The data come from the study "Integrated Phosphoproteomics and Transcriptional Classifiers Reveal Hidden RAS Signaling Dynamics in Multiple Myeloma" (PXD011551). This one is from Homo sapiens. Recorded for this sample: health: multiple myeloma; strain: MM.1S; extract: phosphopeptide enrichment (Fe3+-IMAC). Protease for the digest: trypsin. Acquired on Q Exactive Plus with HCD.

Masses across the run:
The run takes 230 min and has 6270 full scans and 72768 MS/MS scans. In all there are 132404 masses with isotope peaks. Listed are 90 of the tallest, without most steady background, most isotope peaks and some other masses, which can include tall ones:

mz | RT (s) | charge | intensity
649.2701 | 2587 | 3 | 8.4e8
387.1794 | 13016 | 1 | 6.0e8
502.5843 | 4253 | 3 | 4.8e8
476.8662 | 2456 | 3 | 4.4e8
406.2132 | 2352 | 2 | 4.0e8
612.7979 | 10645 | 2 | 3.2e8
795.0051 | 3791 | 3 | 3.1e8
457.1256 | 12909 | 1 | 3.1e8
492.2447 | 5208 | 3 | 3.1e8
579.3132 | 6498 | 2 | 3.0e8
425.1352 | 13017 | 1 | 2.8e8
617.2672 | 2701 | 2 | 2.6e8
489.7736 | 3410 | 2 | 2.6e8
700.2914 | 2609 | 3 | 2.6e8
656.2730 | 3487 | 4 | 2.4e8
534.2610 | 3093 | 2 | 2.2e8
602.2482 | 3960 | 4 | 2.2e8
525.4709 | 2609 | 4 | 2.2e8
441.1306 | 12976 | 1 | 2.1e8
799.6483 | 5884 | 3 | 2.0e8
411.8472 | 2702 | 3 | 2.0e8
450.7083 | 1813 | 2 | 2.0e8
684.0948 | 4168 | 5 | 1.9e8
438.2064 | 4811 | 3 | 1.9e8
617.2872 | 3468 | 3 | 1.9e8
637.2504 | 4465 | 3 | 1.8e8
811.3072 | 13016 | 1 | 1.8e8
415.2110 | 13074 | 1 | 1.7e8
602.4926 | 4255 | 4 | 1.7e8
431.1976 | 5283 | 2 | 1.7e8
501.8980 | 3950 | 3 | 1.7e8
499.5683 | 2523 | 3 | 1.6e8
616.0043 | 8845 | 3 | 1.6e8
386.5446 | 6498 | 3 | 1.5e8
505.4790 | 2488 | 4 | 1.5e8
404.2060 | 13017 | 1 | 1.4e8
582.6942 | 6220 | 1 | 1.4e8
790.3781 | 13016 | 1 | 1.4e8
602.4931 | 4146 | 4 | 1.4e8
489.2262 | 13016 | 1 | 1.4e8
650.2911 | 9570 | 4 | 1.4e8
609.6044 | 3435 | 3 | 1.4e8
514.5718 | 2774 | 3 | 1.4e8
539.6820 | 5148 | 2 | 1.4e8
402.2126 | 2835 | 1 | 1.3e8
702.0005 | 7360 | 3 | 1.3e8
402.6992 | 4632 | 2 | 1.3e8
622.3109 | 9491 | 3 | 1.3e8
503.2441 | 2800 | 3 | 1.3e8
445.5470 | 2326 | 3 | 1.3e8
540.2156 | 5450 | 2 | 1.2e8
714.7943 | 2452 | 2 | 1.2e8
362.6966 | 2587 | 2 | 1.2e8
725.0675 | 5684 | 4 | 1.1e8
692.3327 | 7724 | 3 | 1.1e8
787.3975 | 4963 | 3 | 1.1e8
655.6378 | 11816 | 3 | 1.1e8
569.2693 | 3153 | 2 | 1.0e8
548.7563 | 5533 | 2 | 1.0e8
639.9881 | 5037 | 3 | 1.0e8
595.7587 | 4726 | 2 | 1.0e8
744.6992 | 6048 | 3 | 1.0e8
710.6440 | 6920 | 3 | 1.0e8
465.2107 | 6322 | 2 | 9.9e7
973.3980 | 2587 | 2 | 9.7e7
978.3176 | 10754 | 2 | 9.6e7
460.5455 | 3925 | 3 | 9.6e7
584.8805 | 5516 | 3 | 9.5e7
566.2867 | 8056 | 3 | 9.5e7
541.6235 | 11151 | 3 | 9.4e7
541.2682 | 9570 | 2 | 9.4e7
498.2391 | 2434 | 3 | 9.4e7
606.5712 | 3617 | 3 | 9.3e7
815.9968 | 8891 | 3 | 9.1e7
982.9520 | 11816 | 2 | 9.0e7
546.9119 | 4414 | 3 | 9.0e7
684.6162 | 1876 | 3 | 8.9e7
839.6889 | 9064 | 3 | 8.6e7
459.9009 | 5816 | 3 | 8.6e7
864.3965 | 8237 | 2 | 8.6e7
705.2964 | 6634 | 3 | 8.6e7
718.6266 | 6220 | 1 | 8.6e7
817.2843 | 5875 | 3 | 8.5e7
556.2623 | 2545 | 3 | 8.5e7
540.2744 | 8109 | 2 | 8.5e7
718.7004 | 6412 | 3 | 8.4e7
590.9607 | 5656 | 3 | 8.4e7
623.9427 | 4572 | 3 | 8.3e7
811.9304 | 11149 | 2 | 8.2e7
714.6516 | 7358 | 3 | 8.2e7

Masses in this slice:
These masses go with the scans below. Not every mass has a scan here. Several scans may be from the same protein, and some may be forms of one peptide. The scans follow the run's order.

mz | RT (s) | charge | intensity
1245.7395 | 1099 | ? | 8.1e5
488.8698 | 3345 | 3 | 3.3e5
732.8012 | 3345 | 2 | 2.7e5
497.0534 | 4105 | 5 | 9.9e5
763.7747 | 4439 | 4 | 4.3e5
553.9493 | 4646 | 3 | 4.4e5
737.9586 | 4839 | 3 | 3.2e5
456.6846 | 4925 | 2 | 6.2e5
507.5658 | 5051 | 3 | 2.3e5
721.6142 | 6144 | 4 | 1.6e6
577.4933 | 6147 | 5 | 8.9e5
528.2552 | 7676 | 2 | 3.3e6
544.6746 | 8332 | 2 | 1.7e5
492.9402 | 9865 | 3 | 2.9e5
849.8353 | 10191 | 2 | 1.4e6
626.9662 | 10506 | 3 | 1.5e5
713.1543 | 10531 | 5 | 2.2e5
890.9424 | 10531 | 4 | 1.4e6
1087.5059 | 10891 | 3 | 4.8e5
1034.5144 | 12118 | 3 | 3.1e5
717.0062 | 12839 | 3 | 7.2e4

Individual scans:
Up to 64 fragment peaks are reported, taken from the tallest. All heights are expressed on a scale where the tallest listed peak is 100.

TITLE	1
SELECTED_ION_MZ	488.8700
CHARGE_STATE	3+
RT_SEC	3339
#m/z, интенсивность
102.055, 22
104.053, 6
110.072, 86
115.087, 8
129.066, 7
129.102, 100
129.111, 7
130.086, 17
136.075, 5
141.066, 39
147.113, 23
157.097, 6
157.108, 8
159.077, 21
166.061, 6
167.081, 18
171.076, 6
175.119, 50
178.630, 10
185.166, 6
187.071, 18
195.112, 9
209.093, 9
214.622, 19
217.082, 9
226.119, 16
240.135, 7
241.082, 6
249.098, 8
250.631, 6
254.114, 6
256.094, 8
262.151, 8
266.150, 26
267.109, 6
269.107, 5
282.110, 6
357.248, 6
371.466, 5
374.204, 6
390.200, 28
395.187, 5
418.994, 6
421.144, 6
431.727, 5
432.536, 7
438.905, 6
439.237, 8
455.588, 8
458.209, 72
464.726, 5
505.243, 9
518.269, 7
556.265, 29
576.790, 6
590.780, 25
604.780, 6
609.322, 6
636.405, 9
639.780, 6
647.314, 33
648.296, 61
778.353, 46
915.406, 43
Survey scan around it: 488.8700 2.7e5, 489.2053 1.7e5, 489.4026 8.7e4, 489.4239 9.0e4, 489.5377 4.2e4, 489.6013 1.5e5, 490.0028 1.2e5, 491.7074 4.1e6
Possible identities:
#1 ADS[Phospho]PVHMEQQSR (0.99)
Source protein: Mediator of RNA polymerase II transcription subunit 26 (MED26, O95402)
Ions assigned:
175.119 → y(1)
262.151 → y(2)
518.269 → y(4)
647.314 → y(5)
778.353 → y(6)
915.406 → y(7)
458.209 → y(7)^2
556.265 → y(9)^2
187.071 → b(2)
157.108 → y(1)-H2O
250.631 → y(4)-H2O^2
590.780 → y(10)-H3PO4^2
648.296 → y(11)-H3PO4^2
256.094 → b(3)-H3PO4
159.077 → a(2)
269.107 → int. HM
102.055 → imm. E
104.053 → imm. M
110.072 → imm. H

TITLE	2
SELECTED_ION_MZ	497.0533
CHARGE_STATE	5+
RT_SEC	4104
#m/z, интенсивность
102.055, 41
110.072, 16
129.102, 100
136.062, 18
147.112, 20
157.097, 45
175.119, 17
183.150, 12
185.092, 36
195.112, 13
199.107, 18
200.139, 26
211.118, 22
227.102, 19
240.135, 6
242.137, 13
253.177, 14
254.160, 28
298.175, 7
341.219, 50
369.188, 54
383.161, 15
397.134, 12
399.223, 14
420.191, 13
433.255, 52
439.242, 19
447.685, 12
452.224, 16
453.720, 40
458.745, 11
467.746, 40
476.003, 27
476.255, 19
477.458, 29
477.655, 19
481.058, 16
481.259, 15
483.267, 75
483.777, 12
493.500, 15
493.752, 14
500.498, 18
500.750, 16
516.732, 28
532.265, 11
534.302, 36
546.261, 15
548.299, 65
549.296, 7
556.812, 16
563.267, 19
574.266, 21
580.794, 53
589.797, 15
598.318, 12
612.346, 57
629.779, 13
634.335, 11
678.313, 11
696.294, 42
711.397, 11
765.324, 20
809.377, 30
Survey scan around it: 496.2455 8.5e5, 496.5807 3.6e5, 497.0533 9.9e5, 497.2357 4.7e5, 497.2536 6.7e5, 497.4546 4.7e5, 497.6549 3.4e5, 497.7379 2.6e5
Possible identities:
#1 ARPLRVGDTEKPEPERS[Phospho]PPNR (0.90)
Source protein: Splicing factor C9orf78 (C9orf78, Q9NZ63)
Ions assigned:
175.119 → y(1)
483.267 → y(4)
242.137 → y(4)^2
516.732 → y(8)^2
629.779 → y(10)^2
420.191 → y(10)^3
433.255 → b(8)^2
483.777 → b(9)^2
548.299 → b(10)^2
612.346 → b(11)^2
369.188 → y(3)-NH3
467.746 → y(8)-H3PO4^2
532.265 → y(9)-H3PO4^2
580.794 → y(10)-H3PO4^2
211.118 → b(2)-NH3
477.458 → precursor-H3PO4^5
102.055 → imm. E
477.655 → precursor-H3PO4^5 isotope

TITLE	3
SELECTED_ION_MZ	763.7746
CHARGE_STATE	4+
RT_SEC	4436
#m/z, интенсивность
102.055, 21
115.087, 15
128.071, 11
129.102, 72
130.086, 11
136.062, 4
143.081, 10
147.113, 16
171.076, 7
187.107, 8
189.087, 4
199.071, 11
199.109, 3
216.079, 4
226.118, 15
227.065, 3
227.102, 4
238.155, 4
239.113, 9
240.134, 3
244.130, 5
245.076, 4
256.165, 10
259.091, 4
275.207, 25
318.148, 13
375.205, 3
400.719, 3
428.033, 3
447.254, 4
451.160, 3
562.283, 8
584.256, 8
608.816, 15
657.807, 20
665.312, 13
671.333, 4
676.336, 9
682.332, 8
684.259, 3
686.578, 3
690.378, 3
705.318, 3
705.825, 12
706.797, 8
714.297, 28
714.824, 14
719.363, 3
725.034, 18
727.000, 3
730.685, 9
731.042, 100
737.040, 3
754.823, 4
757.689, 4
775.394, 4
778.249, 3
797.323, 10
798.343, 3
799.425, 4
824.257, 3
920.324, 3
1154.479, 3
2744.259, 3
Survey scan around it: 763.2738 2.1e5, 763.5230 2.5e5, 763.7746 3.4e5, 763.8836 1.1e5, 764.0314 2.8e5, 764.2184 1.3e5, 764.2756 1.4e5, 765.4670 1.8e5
Possible identities: unassigned

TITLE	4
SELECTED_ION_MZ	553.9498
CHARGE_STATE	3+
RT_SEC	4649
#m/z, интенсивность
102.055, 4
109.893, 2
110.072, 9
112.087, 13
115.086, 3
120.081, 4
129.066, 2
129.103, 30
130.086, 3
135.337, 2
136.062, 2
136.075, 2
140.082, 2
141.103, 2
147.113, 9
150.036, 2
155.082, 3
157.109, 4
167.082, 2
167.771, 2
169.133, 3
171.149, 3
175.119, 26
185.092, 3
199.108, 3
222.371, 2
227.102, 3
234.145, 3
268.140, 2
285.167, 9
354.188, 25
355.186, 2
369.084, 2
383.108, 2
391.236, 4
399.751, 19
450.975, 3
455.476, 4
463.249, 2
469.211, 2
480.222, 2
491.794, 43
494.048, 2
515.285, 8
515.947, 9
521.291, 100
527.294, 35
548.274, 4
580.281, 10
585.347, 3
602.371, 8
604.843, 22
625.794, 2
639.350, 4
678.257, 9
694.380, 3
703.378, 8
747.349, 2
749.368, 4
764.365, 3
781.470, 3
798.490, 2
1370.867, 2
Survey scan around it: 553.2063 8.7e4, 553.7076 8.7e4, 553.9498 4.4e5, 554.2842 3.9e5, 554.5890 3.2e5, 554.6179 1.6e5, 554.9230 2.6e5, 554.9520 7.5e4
Possible identities:
#1 RQS[Phospho]PEPSPVTLGRR (0.99)
Source protein: Bromodomain adjacent to zinc finger domain protein 1A (BAZ1A, Q9NRL2)
Ions assigned:
175.119 → y(1)
602.371 → y(5)
798.490 → y(7)
399.751 → y(7)^2
491.794 → y(9)^2
604.843 → y(11)^2
285.167 → b(2)
678.257 → b(5)
157.109 → y(1)-H2O
585.347 → y(5)-NH3
781.470 → y(7)-NH3
391.236 → y(7)-NH3^2
639.350 → y(12)-H3PO4^2
703.378 → y(13)-H3PO4^2
268.140 → b(2)-NH3
354.188 → b(3)-H3PO4
580.281 → b(5)-H3PO4
764.365 → b(7)-H3PO4
694.380 → b(13)-H3PO4^2
521.291 → precursor-H3PO4^3
548.274 → precursor-NH3^3
167.082 → int. PS-H2O
185.092 → int. PS
199.108 → int. PE-CO
227.102 → int. PE
102.055 → imm. E
112.087 → imm. R-NH3

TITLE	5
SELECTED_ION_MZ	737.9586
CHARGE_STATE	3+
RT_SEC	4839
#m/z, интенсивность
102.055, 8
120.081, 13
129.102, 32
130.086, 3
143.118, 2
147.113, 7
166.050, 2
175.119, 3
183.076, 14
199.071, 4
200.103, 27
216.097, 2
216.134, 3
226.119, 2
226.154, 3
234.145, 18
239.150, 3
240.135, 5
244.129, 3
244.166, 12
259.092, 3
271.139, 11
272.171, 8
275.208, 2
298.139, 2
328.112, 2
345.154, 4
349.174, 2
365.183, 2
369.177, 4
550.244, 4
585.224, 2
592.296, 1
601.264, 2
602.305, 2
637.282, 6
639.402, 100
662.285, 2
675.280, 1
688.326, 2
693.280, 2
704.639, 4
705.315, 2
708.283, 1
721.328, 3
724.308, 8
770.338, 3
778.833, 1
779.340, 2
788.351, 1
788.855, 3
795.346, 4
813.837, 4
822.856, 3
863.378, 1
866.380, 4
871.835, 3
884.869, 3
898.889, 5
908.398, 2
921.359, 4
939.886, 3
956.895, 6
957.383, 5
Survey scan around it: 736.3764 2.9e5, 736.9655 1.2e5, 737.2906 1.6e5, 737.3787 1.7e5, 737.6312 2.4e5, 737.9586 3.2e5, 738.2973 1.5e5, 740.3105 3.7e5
Possible identities:
#1 AGFS[Phospho]PDSSKADSDAASSGGSDSK via the M+1 peak (0.90)
Source protein: Mediator of RNA polymerase II transcription subunit 26 (MED26, O95402)
Ions assigned:
147.113 → y(1)
234.145 → y(2)
349.174 → y(3)
550.244 → y(6)
637.282 → y(7)
724.308 → y(8)
795.346 → y(9)
866.380 → y(10)
778.833 → y(17)^2
884.869 → y(19)^2
957.383 → b(9)
129.102 → y(1)-H2O
130.086 → y(1)-NH3
216.134 → y(2)-H2O
345.154 → b(4)-H3PO4
120.081 → imm. F
779.340 → y(17)^2 isotope

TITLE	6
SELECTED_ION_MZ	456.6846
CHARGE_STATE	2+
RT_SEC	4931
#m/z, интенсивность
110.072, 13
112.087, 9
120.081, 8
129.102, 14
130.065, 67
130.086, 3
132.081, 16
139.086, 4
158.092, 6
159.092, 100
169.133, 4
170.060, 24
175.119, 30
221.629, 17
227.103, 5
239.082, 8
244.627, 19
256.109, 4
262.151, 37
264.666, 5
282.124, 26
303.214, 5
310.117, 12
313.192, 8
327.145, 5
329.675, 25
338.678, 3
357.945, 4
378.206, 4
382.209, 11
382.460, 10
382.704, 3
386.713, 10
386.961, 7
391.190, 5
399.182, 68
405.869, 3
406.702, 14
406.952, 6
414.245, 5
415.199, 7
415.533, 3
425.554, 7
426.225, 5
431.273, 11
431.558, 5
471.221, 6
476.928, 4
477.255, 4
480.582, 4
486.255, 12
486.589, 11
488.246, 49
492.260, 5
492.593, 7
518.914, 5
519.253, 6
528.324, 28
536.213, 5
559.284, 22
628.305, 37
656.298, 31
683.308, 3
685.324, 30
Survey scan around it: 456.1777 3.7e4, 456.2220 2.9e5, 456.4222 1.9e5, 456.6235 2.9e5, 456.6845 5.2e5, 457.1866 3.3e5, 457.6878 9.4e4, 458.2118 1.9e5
Possible identities:
#1 WS[Phospho]APESR (0.99)
Source protein: Ataxin-1 (ATXN1, P54253)
Ions assigned:
175.119 → y(1)
262.151 → y(2)
391.190 → y(3)
488.246 → y(4)
244.627 → y(4)^2
559.284 → y(5)
158.092 → y(1)-NH3
471.221 → y(4)-NH3
628.305 → y(6)-H3PO4
256.109 → b(2)-H3PO4
327.145 → b(3)-H3PO4
112.087 → imm. R-NH3
159.092 → imm. W

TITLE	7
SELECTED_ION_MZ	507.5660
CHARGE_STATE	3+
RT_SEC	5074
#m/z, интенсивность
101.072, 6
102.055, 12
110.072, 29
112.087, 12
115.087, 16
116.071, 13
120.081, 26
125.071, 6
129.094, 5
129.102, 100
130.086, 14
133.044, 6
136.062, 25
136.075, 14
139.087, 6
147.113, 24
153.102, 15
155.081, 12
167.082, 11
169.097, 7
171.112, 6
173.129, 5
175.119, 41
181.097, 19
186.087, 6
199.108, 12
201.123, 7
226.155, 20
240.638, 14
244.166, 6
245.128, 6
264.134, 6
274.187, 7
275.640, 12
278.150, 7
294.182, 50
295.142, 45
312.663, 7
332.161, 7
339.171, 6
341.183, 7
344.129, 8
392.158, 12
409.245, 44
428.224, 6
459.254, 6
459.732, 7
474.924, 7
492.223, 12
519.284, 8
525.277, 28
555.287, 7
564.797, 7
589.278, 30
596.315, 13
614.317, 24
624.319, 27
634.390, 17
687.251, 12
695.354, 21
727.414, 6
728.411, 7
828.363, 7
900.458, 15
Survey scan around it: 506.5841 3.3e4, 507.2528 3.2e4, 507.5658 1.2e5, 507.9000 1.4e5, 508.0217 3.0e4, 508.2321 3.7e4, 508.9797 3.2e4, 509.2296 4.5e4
Possible identities:
#1 KPFSVSSTPT[Phospho]M[Oxidation]SR (0.65)
#2 KPFSVSSTPTM[Oxidation]S[Phospho]R (0.25)
Source protein: TATA element modulatory factor (TMF1, P82094)
Ions assigned (top candidate):
175.119 → y(1)
687.251 → y(5)
344.129 → y(5)^2
226.155 → b(2)
245.128 → y(2)-NH3
392.158 → y(3)-NH3
492.223 → y(4)-H3PO4
589.278 → y(5)-H3PO4
295.142 → y(5)-H3PO4^2
332.161 → int. PFS
112.087 → imm. R-NH3
120.081 → imm. F

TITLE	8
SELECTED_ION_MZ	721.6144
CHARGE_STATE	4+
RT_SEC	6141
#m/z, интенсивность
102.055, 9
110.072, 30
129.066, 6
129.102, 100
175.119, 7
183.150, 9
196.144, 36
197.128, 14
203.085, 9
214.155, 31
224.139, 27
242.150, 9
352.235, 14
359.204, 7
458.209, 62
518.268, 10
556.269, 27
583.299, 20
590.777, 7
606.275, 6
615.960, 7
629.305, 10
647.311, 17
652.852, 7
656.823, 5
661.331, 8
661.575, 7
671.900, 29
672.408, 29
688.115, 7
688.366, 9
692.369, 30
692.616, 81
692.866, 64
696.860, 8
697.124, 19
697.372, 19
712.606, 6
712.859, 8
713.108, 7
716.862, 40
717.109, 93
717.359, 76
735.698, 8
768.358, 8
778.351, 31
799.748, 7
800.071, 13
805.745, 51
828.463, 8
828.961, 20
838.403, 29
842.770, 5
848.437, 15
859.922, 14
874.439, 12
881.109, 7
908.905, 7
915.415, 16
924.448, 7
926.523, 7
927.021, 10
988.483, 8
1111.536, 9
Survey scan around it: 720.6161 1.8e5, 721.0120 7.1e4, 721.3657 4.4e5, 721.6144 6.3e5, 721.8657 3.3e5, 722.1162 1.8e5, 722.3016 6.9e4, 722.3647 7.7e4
Possible identities:
#1 QIKPLTQKEPVRADS[Phospho]PVHMEQQSR via the M+1 peak (0.95)
Source protein: Mediator of RNA polymerase II transcription subunit 26 (MED26, O95402)
Ions assigned:
175.119 → y(1)
518.268 → y(4)
647.311 → y(5)
778.351 → y(6)
915.415 → y(7)
458.209 → y(7)^2
1111.536 → y(9)
556.269 → y(9)^2
908.905 → y(15)^2
606.275 → y(15)^3
768.358 → y(19)^3
838.403 → y(21)^3
881.109 → y(22)^3
242.150 → b(2)
874.439 → b(22)^3
629.305 → y(5)-H2O
590.777 → y(10)-H3PO4^2
859.922 → y(15)-H3PO4^2
924.448 → y(16)-H3PO4^2
988.483 → y(17)-H3PO4^2
224.139 → b(2)-H2O
352.235 → b(3)-H2O
214.155 → a(2)
716.862 → precursor-H2O^4
717.109 → precursor-NH3^4
197.128 → int. PV
102.055 → imm. E
110.072 → imm. H
717.359 → precursor-NH3^4 isotope

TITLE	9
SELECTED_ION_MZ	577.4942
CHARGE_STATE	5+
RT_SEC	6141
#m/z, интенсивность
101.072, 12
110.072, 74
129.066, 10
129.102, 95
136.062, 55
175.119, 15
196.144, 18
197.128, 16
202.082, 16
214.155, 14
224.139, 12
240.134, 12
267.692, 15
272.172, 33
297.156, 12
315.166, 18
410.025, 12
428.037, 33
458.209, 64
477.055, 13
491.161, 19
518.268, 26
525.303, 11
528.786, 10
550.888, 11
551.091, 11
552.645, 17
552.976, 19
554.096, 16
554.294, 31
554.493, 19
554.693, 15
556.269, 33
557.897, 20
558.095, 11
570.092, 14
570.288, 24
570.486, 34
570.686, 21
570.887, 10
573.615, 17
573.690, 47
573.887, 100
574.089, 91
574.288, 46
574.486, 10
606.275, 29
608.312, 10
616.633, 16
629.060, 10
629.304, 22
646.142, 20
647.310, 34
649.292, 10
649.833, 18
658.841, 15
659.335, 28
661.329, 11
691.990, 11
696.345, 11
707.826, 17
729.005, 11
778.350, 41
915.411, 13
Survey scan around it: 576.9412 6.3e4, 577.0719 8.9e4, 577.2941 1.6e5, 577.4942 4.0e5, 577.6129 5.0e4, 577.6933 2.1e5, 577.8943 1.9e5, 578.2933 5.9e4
Possible identities:
#1 QIKPLT[Phospho]QKEPVRADSPVHMEQQSR via the M+1 peak (0.45)
#2 QIKPLTQKEPVRADS[Phospho]PVHMEQQSR via the M+1 peak (0.45)
Source protein: Mediator of RNA polymerase II transcription subunit 26 (MED26, O95402)
Ions assigned (top candidate):
175.119 → y(1)
518.268 → y(4)
647.310 → y(5)
778.350 → y(6)
915.411 → y(7)
458.209 → y(7)^2
556.269 → y(9)^2
629.304 → y(5)-H2O
224.139 → b(2)-H2O
101.072 → a(1)
214.155 → a(2)
573.690 → precursor-H2O^5
573.887 → precursor-NH3^5
110.072 → imm. H
574.089 → precursor-NH3^5 isotope
574.288 → precursor-NH3^5 2nd isotope
574.486 → precursor-NH3^5 3rd isotope

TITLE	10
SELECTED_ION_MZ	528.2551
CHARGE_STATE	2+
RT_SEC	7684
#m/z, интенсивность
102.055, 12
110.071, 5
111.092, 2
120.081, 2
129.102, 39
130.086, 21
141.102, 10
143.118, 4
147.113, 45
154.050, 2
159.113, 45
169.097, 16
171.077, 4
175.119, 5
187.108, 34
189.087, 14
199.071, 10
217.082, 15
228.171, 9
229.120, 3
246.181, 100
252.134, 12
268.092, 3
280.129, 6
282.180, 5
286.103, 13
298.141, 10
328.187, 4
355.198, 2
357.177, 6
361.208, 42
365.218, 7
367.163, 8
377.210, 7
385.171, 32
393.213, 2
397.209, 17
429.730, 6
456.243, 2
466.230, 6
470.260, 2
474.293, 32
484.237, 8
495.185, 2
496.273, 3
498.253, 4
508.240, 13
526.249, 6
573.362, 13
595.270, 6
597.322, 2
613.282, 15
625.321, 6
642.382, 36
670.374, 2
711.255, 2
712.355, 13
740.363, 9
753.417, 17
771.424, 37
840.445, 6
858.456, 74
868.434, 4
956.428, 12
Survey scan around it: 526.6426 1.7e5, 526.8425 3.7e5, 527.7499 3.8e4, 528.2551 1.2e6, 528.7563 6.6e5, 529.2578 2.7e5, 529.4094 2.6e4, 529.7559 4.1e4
Possible identities:
#1 VSES[Phospho]VIDVK (0.99)
Source protein: TATA element modulatory factor (TMF1, P82094)
Ions assigned:
147.113 → y(1)
246.181 → y(2)
361.208 → y(3)
474.293 → y(4)
573.362 → y(5)
740.363 → y(6)
956.428 → y(8)
187.108 → b(2)
129.102 → y(1)-H2O
130.086 → y(1)-NH3
228.171 → y(2)-H2O
642.382 → y(6)-H3PO4
771.424 → y(7)-H3PO4
858.456 → y(8)-H3PO4
429.730 → y(8)-H3PO4^2
169.097 → b(2)-H2O
298.141 → b(3)-H2O
385.171 → b(4)-H3PO4
484.237 → b(5)-H3PO4
597.322 → b(6)-H3PO4
712.355 → b(7)-H3PO4
159.113 → a(2)
189.087 → int. SE-CO
199.071 → int. SE-H2O
217.082 → int. SE
229.120 → int. ID
328.187 → int. VID
495.185 → int. S[Phospho]VID
102.055 → imm. E

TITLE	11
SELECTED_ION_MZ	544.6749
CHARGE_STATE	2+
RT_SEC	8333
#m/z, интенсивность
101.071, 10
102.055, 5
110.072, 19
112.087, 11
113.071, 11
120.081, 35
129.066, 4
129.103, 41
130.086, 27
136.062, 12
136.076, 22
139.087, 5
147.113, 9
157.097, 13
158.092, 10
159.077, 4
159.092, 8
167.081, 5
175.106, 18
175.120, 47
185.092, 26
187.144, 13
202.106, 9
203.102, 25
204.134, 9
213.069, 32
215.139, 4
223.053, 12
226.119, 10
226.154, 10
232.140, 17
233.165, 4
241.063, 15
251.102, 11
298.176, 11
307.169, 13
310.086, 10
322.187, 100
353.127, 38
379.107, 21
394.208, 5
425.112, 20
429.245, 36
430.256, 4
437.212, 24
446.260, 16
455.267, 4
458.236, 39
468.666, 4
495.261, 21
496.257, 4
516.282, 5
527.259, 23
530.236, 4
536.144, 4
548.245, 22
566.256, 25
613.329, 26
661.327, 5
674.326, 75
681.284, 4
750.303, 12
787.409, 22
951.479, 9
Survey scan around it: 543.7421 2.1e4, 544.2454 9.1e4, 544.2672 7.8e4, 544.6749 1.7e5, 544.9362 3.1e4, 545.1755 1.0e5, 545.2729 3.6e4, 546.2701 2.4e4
Possible identities: no confident match

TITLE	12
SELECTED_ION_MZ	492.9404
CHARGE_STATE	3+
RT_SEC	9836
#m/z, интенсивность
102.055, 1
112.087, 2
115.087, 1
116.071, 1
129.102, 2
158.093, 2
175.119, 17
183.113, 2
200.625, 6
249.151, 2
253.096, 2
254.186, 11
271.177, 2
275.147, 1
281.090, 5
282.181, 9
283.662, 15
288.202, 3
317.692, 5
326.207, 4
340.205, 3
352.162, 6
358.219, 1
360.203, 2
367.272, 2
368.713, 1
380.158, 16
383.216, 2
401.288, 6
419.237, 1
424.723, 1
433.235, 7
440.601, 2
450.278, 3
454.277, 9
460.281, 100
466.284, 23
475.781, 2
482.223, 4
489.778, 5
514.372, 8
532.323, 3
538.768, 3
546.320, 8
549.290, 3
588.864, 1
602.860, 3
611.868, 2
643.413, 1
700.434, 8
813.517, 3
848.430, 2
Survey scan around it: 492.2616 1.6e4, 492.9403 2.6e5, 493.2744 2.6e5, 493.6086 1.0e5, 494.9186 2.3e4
Possible identities:
#1 SRRPS[Phospho]LGELLLR (0.98)
Source protein: FHF complex subunit HOOK-interacting protein 1B (FHIP1B, Q8N612)
Ions assigned:
175.119 → y(1)
288.202 → y(2)
401.288 → y(3)
514.372 → y(4)
643.413 → y(5)
700.434 → y(6)
813.517 → y(7)
200.625 → b(3)^2
249.151 → b(4)^2
482.223 → b(8)^2
538.768 → b(9)^2
158.093 → y(1)-NH3
271.177 → y(2)-NH3
383.216 → b(3)-NH3
283.662 → b(5)-H3PO4^2
340.205 → b(6)-H3PO4^2
368.713 → b(7)-H3PO4^2
433.235 → b(8)-H3PO4^2
489.778 → b(9)-H3PO4^2
546.320 → b(10)-H3PO4^2
602.860 → b(11)-H3PO4^2
460.281 → precursor-H3PO4^3
253.096 → int. S[Phospho]L-CO
281.090 → int. S[Phospho]L
102.055 → imm. E
112.087 → imm. R-NH3

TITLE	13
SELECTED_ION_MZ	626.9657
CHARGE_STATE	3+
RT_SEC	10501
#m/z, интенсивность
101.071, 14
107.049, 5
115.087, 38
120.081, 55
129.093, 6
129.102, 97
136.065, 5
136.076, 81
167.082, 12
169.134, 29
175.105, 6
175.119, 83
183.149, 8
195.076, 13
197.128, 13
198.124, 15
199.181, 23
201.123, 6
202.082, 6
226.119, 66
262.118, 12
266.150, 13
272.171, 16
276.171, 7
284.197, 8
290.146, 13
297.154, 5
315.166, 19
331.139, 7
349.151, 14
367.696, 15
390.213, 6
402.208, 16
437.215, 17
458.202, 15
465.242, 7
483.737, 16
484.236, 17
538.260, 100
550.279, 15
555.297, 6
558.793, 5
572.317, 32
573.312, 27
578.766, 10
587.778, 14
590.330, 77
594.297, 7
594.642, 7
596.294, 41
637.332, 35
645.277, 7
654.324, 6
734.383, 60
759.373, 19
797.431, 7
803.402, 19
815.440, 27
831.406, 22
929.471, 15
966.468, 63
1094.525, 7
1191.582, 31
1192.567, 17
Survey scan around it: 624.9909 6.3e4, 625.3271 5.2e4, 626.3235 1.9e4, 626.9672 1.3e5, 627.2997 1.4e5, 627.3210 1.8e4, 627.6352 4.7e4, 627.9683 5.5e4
Possible identities:
#1 KFNSLPQYS[Phospho]PVTFDR (0.99)
Source protein: HMG box transcription factor BBX (BBX, Q8WY36)
Ions assigned:
175.119 → y(1)
290.146 → y(2)
437.215 → y(3)
538.260 → y(4)
637.332 → y(5)
734.383 → y(6)
367.696 → y(6)^2
645.277 → y(10)^2
276.171 → b(2)
390.213 → b(3)
590.330 → b(5)
815.440 → b(7)
803.402 → y(7)-H3PO4
402.208 → y(7)-H3PO4^2
966.468 → y(8)-H3PO4
483.737 → y(8)-H3PO4^2
1094.525 → y(9)-H3PO4
1191.582 → y(10)-H3PO4
596.294 → y(10)-H3PO4^2
572.317 → b(5)-H2O
797.431 → b(7)-H2O
169.134 → int. PV-CO
197.128 → int. PV
198.124 → int. PQ-CO
201.123 → int. SL
202.082 → int. NS
226.119 → int. PQ
262.118 → int. FN
297.154 → int. NSL-H2O
315.166 → int. NSL
331.139 → int. FNS-H2O
349.151 → int. FNS
101.071 → imm. Q
120.081 → imm. F
136.076 → imm. Y
484.236 → y(8)-H3PO4^2 isotope

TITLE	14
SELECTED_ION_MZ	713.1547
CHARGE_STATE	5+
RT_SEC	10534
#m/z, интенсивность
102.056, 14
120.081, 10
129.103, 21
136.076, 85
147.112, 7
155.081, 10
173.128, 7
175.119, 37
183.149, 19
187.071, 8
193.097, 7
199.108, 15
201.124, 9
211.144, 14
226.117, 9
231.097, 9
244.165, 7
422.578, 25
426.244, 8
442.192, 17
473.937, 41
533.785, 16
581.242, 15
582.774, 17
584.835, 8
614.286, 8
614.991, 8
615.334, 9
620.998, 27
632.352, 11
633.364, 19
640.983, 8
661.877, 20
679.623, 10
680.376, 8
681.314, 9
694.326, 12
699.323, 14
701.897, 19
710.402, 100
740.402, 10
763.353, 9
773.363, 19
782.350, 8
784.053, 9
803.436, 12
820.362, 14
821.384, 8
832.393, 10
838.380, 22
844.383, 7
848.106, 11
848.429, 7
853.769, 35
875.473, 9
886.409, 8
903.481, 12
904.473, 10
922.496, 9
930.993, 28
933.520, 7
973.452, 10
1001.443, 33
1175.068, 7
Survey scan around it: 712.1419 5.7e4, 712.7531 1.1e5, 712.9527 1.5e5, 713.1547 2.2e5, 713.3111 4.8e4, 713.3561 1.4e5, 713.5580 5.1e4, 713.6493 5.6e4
Possible identities:
#1 RSS[Phospho]LGLSGYPLTEEEPGTGEPGPGGPYPRPLRR via the M+2 peak (0.45)
#2 RS[Phospho]SLGLSGYPLTEEEPGTGEPGPGGPYPRPLRR via the M+2 peak (0.45)
Source protein: EF-hand calcium-binding domain-containing protein 4B (CRACR2A, Q9BSW2)
Ions assigned (top candidate):
175.119 → y(1)
584.835 → y(10)^2
633.364 → y(11)^2
422.578 → y(11)^3
661.877 → y(12)^2
710.402 → y(13)^2
473.937 → y(13)^3
803.436 → y(15)^2
930.993 → y(18)^2
620.998 → y(18)^3
853.769 → y(24)^3
581.242 → b(5)
694.326 → b(6)
838.380 → b(8)
1001.443 → b(9)
426.244 → b(4)-H3PO4
763.353 → b(7)-H2O
740.402 → b(8)-H3PO4
973.452 → a(9)
155.081 → int. PG
173.128 → int. LS-CO
183.149 → int. PL-CO
187.071 → int. GE
201.124 → int. LS
211.144 → int. PL
231.097 → int. TE
442.192 → int. PGTGE
699.323 → int. PLTEEE
102.056 → imm. E
136.076 → imm. Y

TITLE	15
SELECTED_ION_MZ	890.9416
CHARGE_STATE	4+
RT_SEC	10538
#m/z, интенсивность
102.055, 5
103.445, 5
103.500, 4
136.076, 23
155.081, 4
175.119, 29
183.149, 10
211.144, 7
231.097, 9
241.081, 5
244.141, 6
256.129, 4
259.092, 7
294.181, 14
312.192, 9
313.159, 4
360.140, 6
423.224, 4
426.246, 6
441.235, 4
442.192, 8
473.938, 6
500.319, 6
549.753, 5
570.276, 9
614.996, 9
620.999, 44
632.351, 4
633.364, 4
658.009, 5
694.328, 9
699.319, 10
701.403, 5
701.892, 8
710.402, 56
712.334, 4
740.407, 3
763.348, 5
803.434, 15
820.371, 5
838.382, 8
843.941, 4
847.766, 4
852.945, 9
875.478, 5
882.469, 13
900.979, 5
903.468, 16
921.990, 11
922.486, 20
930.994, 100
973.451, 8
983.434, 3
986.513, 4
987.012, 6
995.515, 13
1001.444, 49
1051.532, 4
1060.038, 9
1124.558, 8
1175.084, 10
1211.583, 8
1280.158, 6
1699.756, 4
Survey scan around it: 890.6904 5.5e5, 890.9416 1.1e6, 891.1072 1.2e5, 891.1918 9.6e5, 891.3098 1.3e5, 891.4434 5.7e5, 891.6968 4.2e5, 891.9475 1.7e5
Possible identities:
#1 RSS[Phospho]LGLSGYPLTEEEPGTGEPGPGGPYPRPLRR via the M+1 peak (0.85)
#2 RS[Phospho]SLGLSGYPLTEEEPGTGEPGPGGPYPRPLRR via the M+1 peak (0.10)
Source protein: EF-hand calcium-binding domain-containing protein 4B (CRACR2A, Q9BSW2)
Ions assigned (top candidate):
175.119 → y(1)
633.364 → y(11)^2
710.402 → y(13)^2
473.938 → y(13)^3
803.434 → y(15)^2
882.469 → y(17)^2
930.994 → y(18)^2
620.999 → y(18)^3
995.515 → y(19)^2
1060.038 → y(20)^2
1124.558 → y(21)^2
1175.084 → y(22)^2
1280.158 → y(24)^2
244.141 → b(2)
694.328 → b(6)
838.382 → b(8)
1001.444 → b(9)
549.753 → b(10)^2
1211.583 → b(11)
1699.756 → b(15)
701.892 → y(13)-NH3^2
921.990 → y(18)-H2O^2
922.486 → y(18)-NH3^2
986.513 → y(19)-H2O^2
987.012 → y(19)-NH3^2
1051.532 → y(20)-NH3^2
313.159 → b(3)-H3PO4
426.246 → b(4)-H3PO4
763.348 → b(7)-H2O
740.407 → b(8)-H3PO4
820.371 → b(8)-H2O
903.468 → b(9)-H3PO4
983.434 → b(9)-H2O
712.334 → b(13)-H2O^2
973.451 → a(9)
155.081 → int. PG
183.149 → int. PL-CO
211.144 → int. PL
231.097 → int. TE
241.081 → int. EE-H2O
256.129 → int. PGT
259.092 → int. EE
294.181 → int. PLT-H2O
312.192 → int. PLT
360.140 → int. TEE
441.235 → int. PLTE
442.192 → int. PGTGE
570.276 → int. PLTEE
699.319 → int. PLTEEE
102.055 → imm. E
136.076 → imm. Y

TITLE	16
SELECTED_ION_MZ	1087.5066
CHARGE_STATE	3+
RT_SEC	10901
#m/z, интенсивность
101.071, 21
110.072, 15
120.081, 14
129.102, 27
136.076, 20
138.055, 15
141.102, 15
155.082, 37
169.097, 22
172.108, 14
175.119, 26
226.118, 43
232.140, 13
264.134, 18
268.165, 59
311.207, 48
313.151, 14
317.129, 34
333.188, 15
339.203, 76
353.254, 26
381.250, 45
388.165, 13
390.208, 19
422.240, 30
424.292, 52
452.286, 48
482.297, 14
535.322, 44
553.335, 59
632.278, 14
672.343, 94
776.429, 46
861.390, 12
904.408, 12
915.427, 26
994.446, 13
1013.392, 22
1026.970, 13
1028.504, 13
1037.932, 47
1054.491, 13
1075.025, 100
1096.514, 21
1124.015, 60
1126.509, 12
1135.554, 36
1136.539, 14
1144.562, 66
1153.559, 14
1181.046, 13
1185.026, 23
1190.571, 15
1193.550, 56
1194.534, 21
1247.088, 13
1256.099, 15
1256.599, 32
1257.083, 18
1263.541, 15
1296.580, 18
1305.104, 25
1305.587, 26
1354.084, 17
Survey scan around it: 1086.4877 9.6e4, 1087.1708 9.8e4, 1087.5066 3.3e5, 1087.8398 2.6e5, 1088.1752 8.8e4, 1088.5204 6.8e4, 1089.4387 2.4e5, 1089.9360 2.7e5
Possible identities:
#1 APGLITPGS[Phospho]PPPAQQNQYVHISSS[Phospho]PQNTGR via the M+1 peak (0.55)
#2 APGLITPGS[Phospho]PPPAQQNQYVHIS[Phospho]SSPQNTGR via the M+1 peak (0.20)
#3 APGLITPGS[Phospho]PPPAQQNQYVHISS[Phospho]SPQNTGR via the M+1 peak (0.15)
Source protein: Ataxin-1 (ATXN1, P54253)
Ions assigned (top candidate):
175.119 → y(1)
232.140 → y(2)
333.188 → y(3)
672.343 → y(6)
1263.541 → y(11)
632.278 → y(11)^2
1193.550 → y(21)^2
1354.084 → y(24)^2
169.097 → b(2)
226.118 → b(3)
339.203 → b(4)
452.286 → b(5)
553.335 → b(6)
915.427 → y(9)-H3PO4
1028.504 → y(10)-H3PO4
1144.562 → y(21)-H3PO4^2
1185.026 → y(21)-NH3^2
1305.104 → y(24)-H3PO4^2
535.322 → b(6)-H2O
776.429 → b(9)-H3PO4
141.102 → a(2)
311.207 → a(4)
424.292 → a(5)
155.082 → int. PG
268.165 → int. PGL
381.250 → int. PGLI
482.297 → int. PGLIT
101.071 → imm. Q
110.072 → imm. H
136.076 → imm. Y

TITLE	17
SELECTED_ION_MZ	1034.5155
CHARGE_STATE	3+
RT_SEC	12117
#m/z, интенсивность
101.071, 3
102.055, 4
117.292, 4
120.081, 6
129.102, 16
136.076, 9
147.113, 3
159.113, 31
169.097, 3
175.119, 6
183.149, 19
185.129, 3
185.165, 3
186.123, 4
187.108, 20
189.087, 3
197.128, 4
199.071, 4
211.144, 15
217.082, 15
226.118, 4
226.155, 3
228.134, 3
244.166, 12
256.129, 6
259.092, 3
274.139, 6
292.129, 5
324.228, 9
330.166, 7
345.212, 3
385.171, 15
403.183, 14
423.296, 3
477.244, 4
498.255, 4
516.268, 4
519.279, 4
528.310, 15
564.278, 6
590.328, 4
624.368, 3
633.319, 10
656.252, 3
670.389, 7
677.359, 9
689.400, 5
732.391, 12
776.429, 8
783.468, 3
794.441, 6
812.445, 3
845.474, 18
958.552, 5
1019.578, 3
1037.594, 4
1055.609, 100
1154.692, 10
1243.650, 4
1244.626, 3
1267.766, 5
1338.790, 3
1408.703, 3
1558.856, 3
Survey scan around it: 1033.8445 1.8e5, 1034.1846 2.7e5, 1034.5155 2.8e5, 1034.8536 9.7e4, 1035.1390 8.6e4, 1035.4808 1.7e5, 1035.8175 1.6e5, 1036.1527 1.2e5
Possible identities:
#1 SVSEINSDDELS[Phospho]GKGYALVPIIVNSSTPK via the M+2 peak (0.45)
#2 SVSEINS[Phospho]DDELSGKGYALVPIIVNSSTPK via the M+2 peak (0.45)
#3 SVSEINSDDELSGKGY[Phospho]ALVPIIVNSSTPK via the M+2 peak (0.05)
Source protein: TATA element modulatory factor (TMF1, P82094)
Ions assigned (top candidate):
147.113 → y(1)
244.166 → y(2)
345.212 → y(3)
519.279 → y(5)
633.319 → y(6)
732.391 → y(7)
845.474 → y(8)
958.552 → y(9)
1055.609 → y(10)
528.310 → y(10)^2
1154.692 → y(11)
1267.766 → y(12)
1338.790 → y(13)
187.108 → b(2)
274.139 → b(3)
403.183 → b(4)
516.268 → b(5)
129.102 → y(1)-H2O
226.155 → y(2)-H2O
1037.594 → y(10)-H2O
1243.650 → y(24)-H3PO4^2
169.097 → b(2)-H2O
256.129 → b(3)-H2O
385.171 → b(4)-H2O
498.255 → b(5)-H2O
159.113 → a(2)
183.149 → int. PI-CO
185.129 → int. AL
186.123 → int. GK
189.087 → int. ST
197.128 → int. VP
199.071 → int. SE-H2O
211.144 → int. PI
217.082 → int. SE
228.134 → int. IN
292.129 → int. GYA
324.228 → int. PII
330.166 → int. SEI
423.296 → int. LVPI
624.368 → int. PIIVNS
102.055 → imm. E
136.076 → imm. Y

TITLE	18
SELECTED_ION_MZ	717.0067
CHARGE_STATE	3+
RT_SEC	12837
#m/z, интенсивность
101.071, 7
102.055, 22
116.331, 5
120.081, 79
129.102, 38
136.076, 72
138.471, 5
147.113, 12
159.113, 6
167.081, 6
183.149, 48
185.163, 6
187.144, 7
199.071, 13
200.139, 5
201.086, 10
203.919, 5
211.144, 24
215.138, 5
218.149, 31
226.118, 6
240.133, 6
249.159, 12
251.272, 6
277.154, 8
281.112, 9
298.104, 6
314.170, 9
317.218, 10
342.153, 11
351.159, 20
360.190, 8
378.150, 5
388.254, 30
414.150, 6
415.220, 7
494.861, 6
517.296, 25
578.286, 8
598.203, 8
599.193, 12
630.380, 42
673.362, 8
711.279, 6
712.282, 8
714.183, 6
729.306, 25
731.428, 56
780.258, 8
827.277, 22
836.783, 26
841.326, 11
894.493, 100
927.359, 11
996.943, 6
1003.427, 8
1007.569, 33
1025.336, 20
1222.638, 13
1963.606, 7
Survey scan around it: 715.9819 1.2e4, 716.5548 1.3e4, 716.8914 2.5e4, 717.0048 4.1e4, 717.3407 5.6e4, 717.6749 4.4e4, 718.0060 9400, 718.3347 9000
Possible identities:
#1 QSS[Phospho]ESDIESVIYTIEAVAK (0.50)
#2 QSSES[Phospho]DIESVIYTIEAVAK (0.40)
Source protein: HMG box transcription factor BBX (BBX, Q8WY36)
Ions assigned (top candidate):
147.113 → y(1)
218.149 → y(2)
317.218 → y(3)
159.113 → y(3)^2
388.254 → y(4)
517.296 → y(5)
630.380 → y(6)
731.428 → y(7)
894.493 → y(8)
1007.569 → y(9)
827.277 → b(7)
129.102 → y(1)-H2O
200.139 → y(2)-H2O
199.071 → b(2)-NH3
729.306 → b(7)-H3PO4
1025.336 → b(9)-H2O
101.071 → a(1)
187.144 → int. TI-CO
201.086 → int. EA
215.138 → int. TI
249.159 → int. IY-CO
277.154 → int. IY
314.170 → int. IEA
415.220 → int. TIEA
102.055 → imm. E
136.076 → imm. Y

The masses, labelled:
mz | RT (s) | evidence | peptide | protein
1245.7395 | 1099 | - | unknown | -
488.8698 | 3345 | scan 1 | ADS[Phospho]PVHMEQQSR | MED26
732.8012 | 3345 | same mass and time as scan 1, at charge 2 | ADS[Phospho]PVHMEQQSR | MED26
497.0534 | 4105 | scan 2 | ARPLRVGDTEKPEPERS[Phospho]PPNR | C9orf78
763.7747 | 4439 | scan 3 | unknown | -
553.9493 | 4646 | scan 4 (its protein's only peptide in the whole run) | RQS[Phospho]PEPSPVTLGRR | BAZ1A (rests on one peptide)
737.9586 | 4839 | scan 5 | AGFS[Phospho]PDSSKADSDAASSGGSDSK via the M+1 peak | MED26
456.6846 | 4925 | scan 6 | WS[Phospho]APESR | ATXN1
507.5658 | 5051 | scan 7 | KPFSVSSTPT[Phospho]M[Oxidation]SR (site uncertain) | TMF1
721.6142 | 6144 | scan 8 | QIKPLTQKEPVRADS[Phospho]PVHMEQQSR via the M+1 peak | MED26
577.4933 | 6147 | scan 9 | QIKPLT[Phospho]QKEPVRADSPVHMEQQSR via the M+1 peak (site uncertain) | MED26
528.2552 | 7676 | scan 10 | VSES[Phospho]VIDVK | TMF1
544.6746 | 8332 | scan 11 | unknown | -
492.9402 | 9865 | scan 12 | SRRPS[Phospho]LGELLLR | FHIP1B
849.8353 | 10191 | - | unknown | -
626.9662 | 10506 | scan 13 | KFNSLPQYS[Phospho]PVTFDR | BBX
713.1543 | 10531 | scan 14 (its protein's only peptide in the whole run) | RSS[Phospho]LGLSGYPLTEEEPGTGEPGPGGPYPRPLRR via the M+2 peak (site uncertain) | CRACR2A (rests on one peptide)
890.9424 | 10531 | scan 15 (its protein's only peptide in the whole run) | RSS[Phospho]LGLSGYPLTEEEPGTGEPGPGGPYPRPLRR via the M+1 peak (site uncertain) | CRACR2A (rests on one peptide)
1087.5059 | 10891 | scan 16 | APGLITPGS[Phospho]PPPAQQNQYVHISSS[Phospho]PQNTGR via the M+1 peak (site uncertain) | ATXN1
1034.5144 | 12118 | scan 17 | SVSEINSDDELS[Phospho]GKGYALVPIIVNSSTPK via the M+2 peak (site uncertain) | TMF1
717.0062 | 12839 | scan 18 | QSS[Phospho]ESDIESVIYTIEAVAK (site uncertain) | BBX

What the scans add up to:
- Scans 1, 5, 8 and 9: 3 peptides of Mediator of RNA polymerase II transcription subunit 26 (MED26, O95402). These scans cover residues 370-392 and 433-456 of its 600 residues.
- Scans 6 and 16: 2 peptides of Ataxin-1 (ATXN1, P54253). These scans cover residues 230-259 and 774-780 of its 815 residues.
- Scans 7, 10 and 17: 3 peptides of TATA element modulatory factor (TMF1, P82094). These scans cover residues 196-204, 338-366 and 922-934 of its 1093 residues.
- Scans 13 and 18: 2 peptides of HMG box transcription factor BBX (BBX, Q8WY36). These scans cover residues 477-495 and 696-710 of its 941 residues.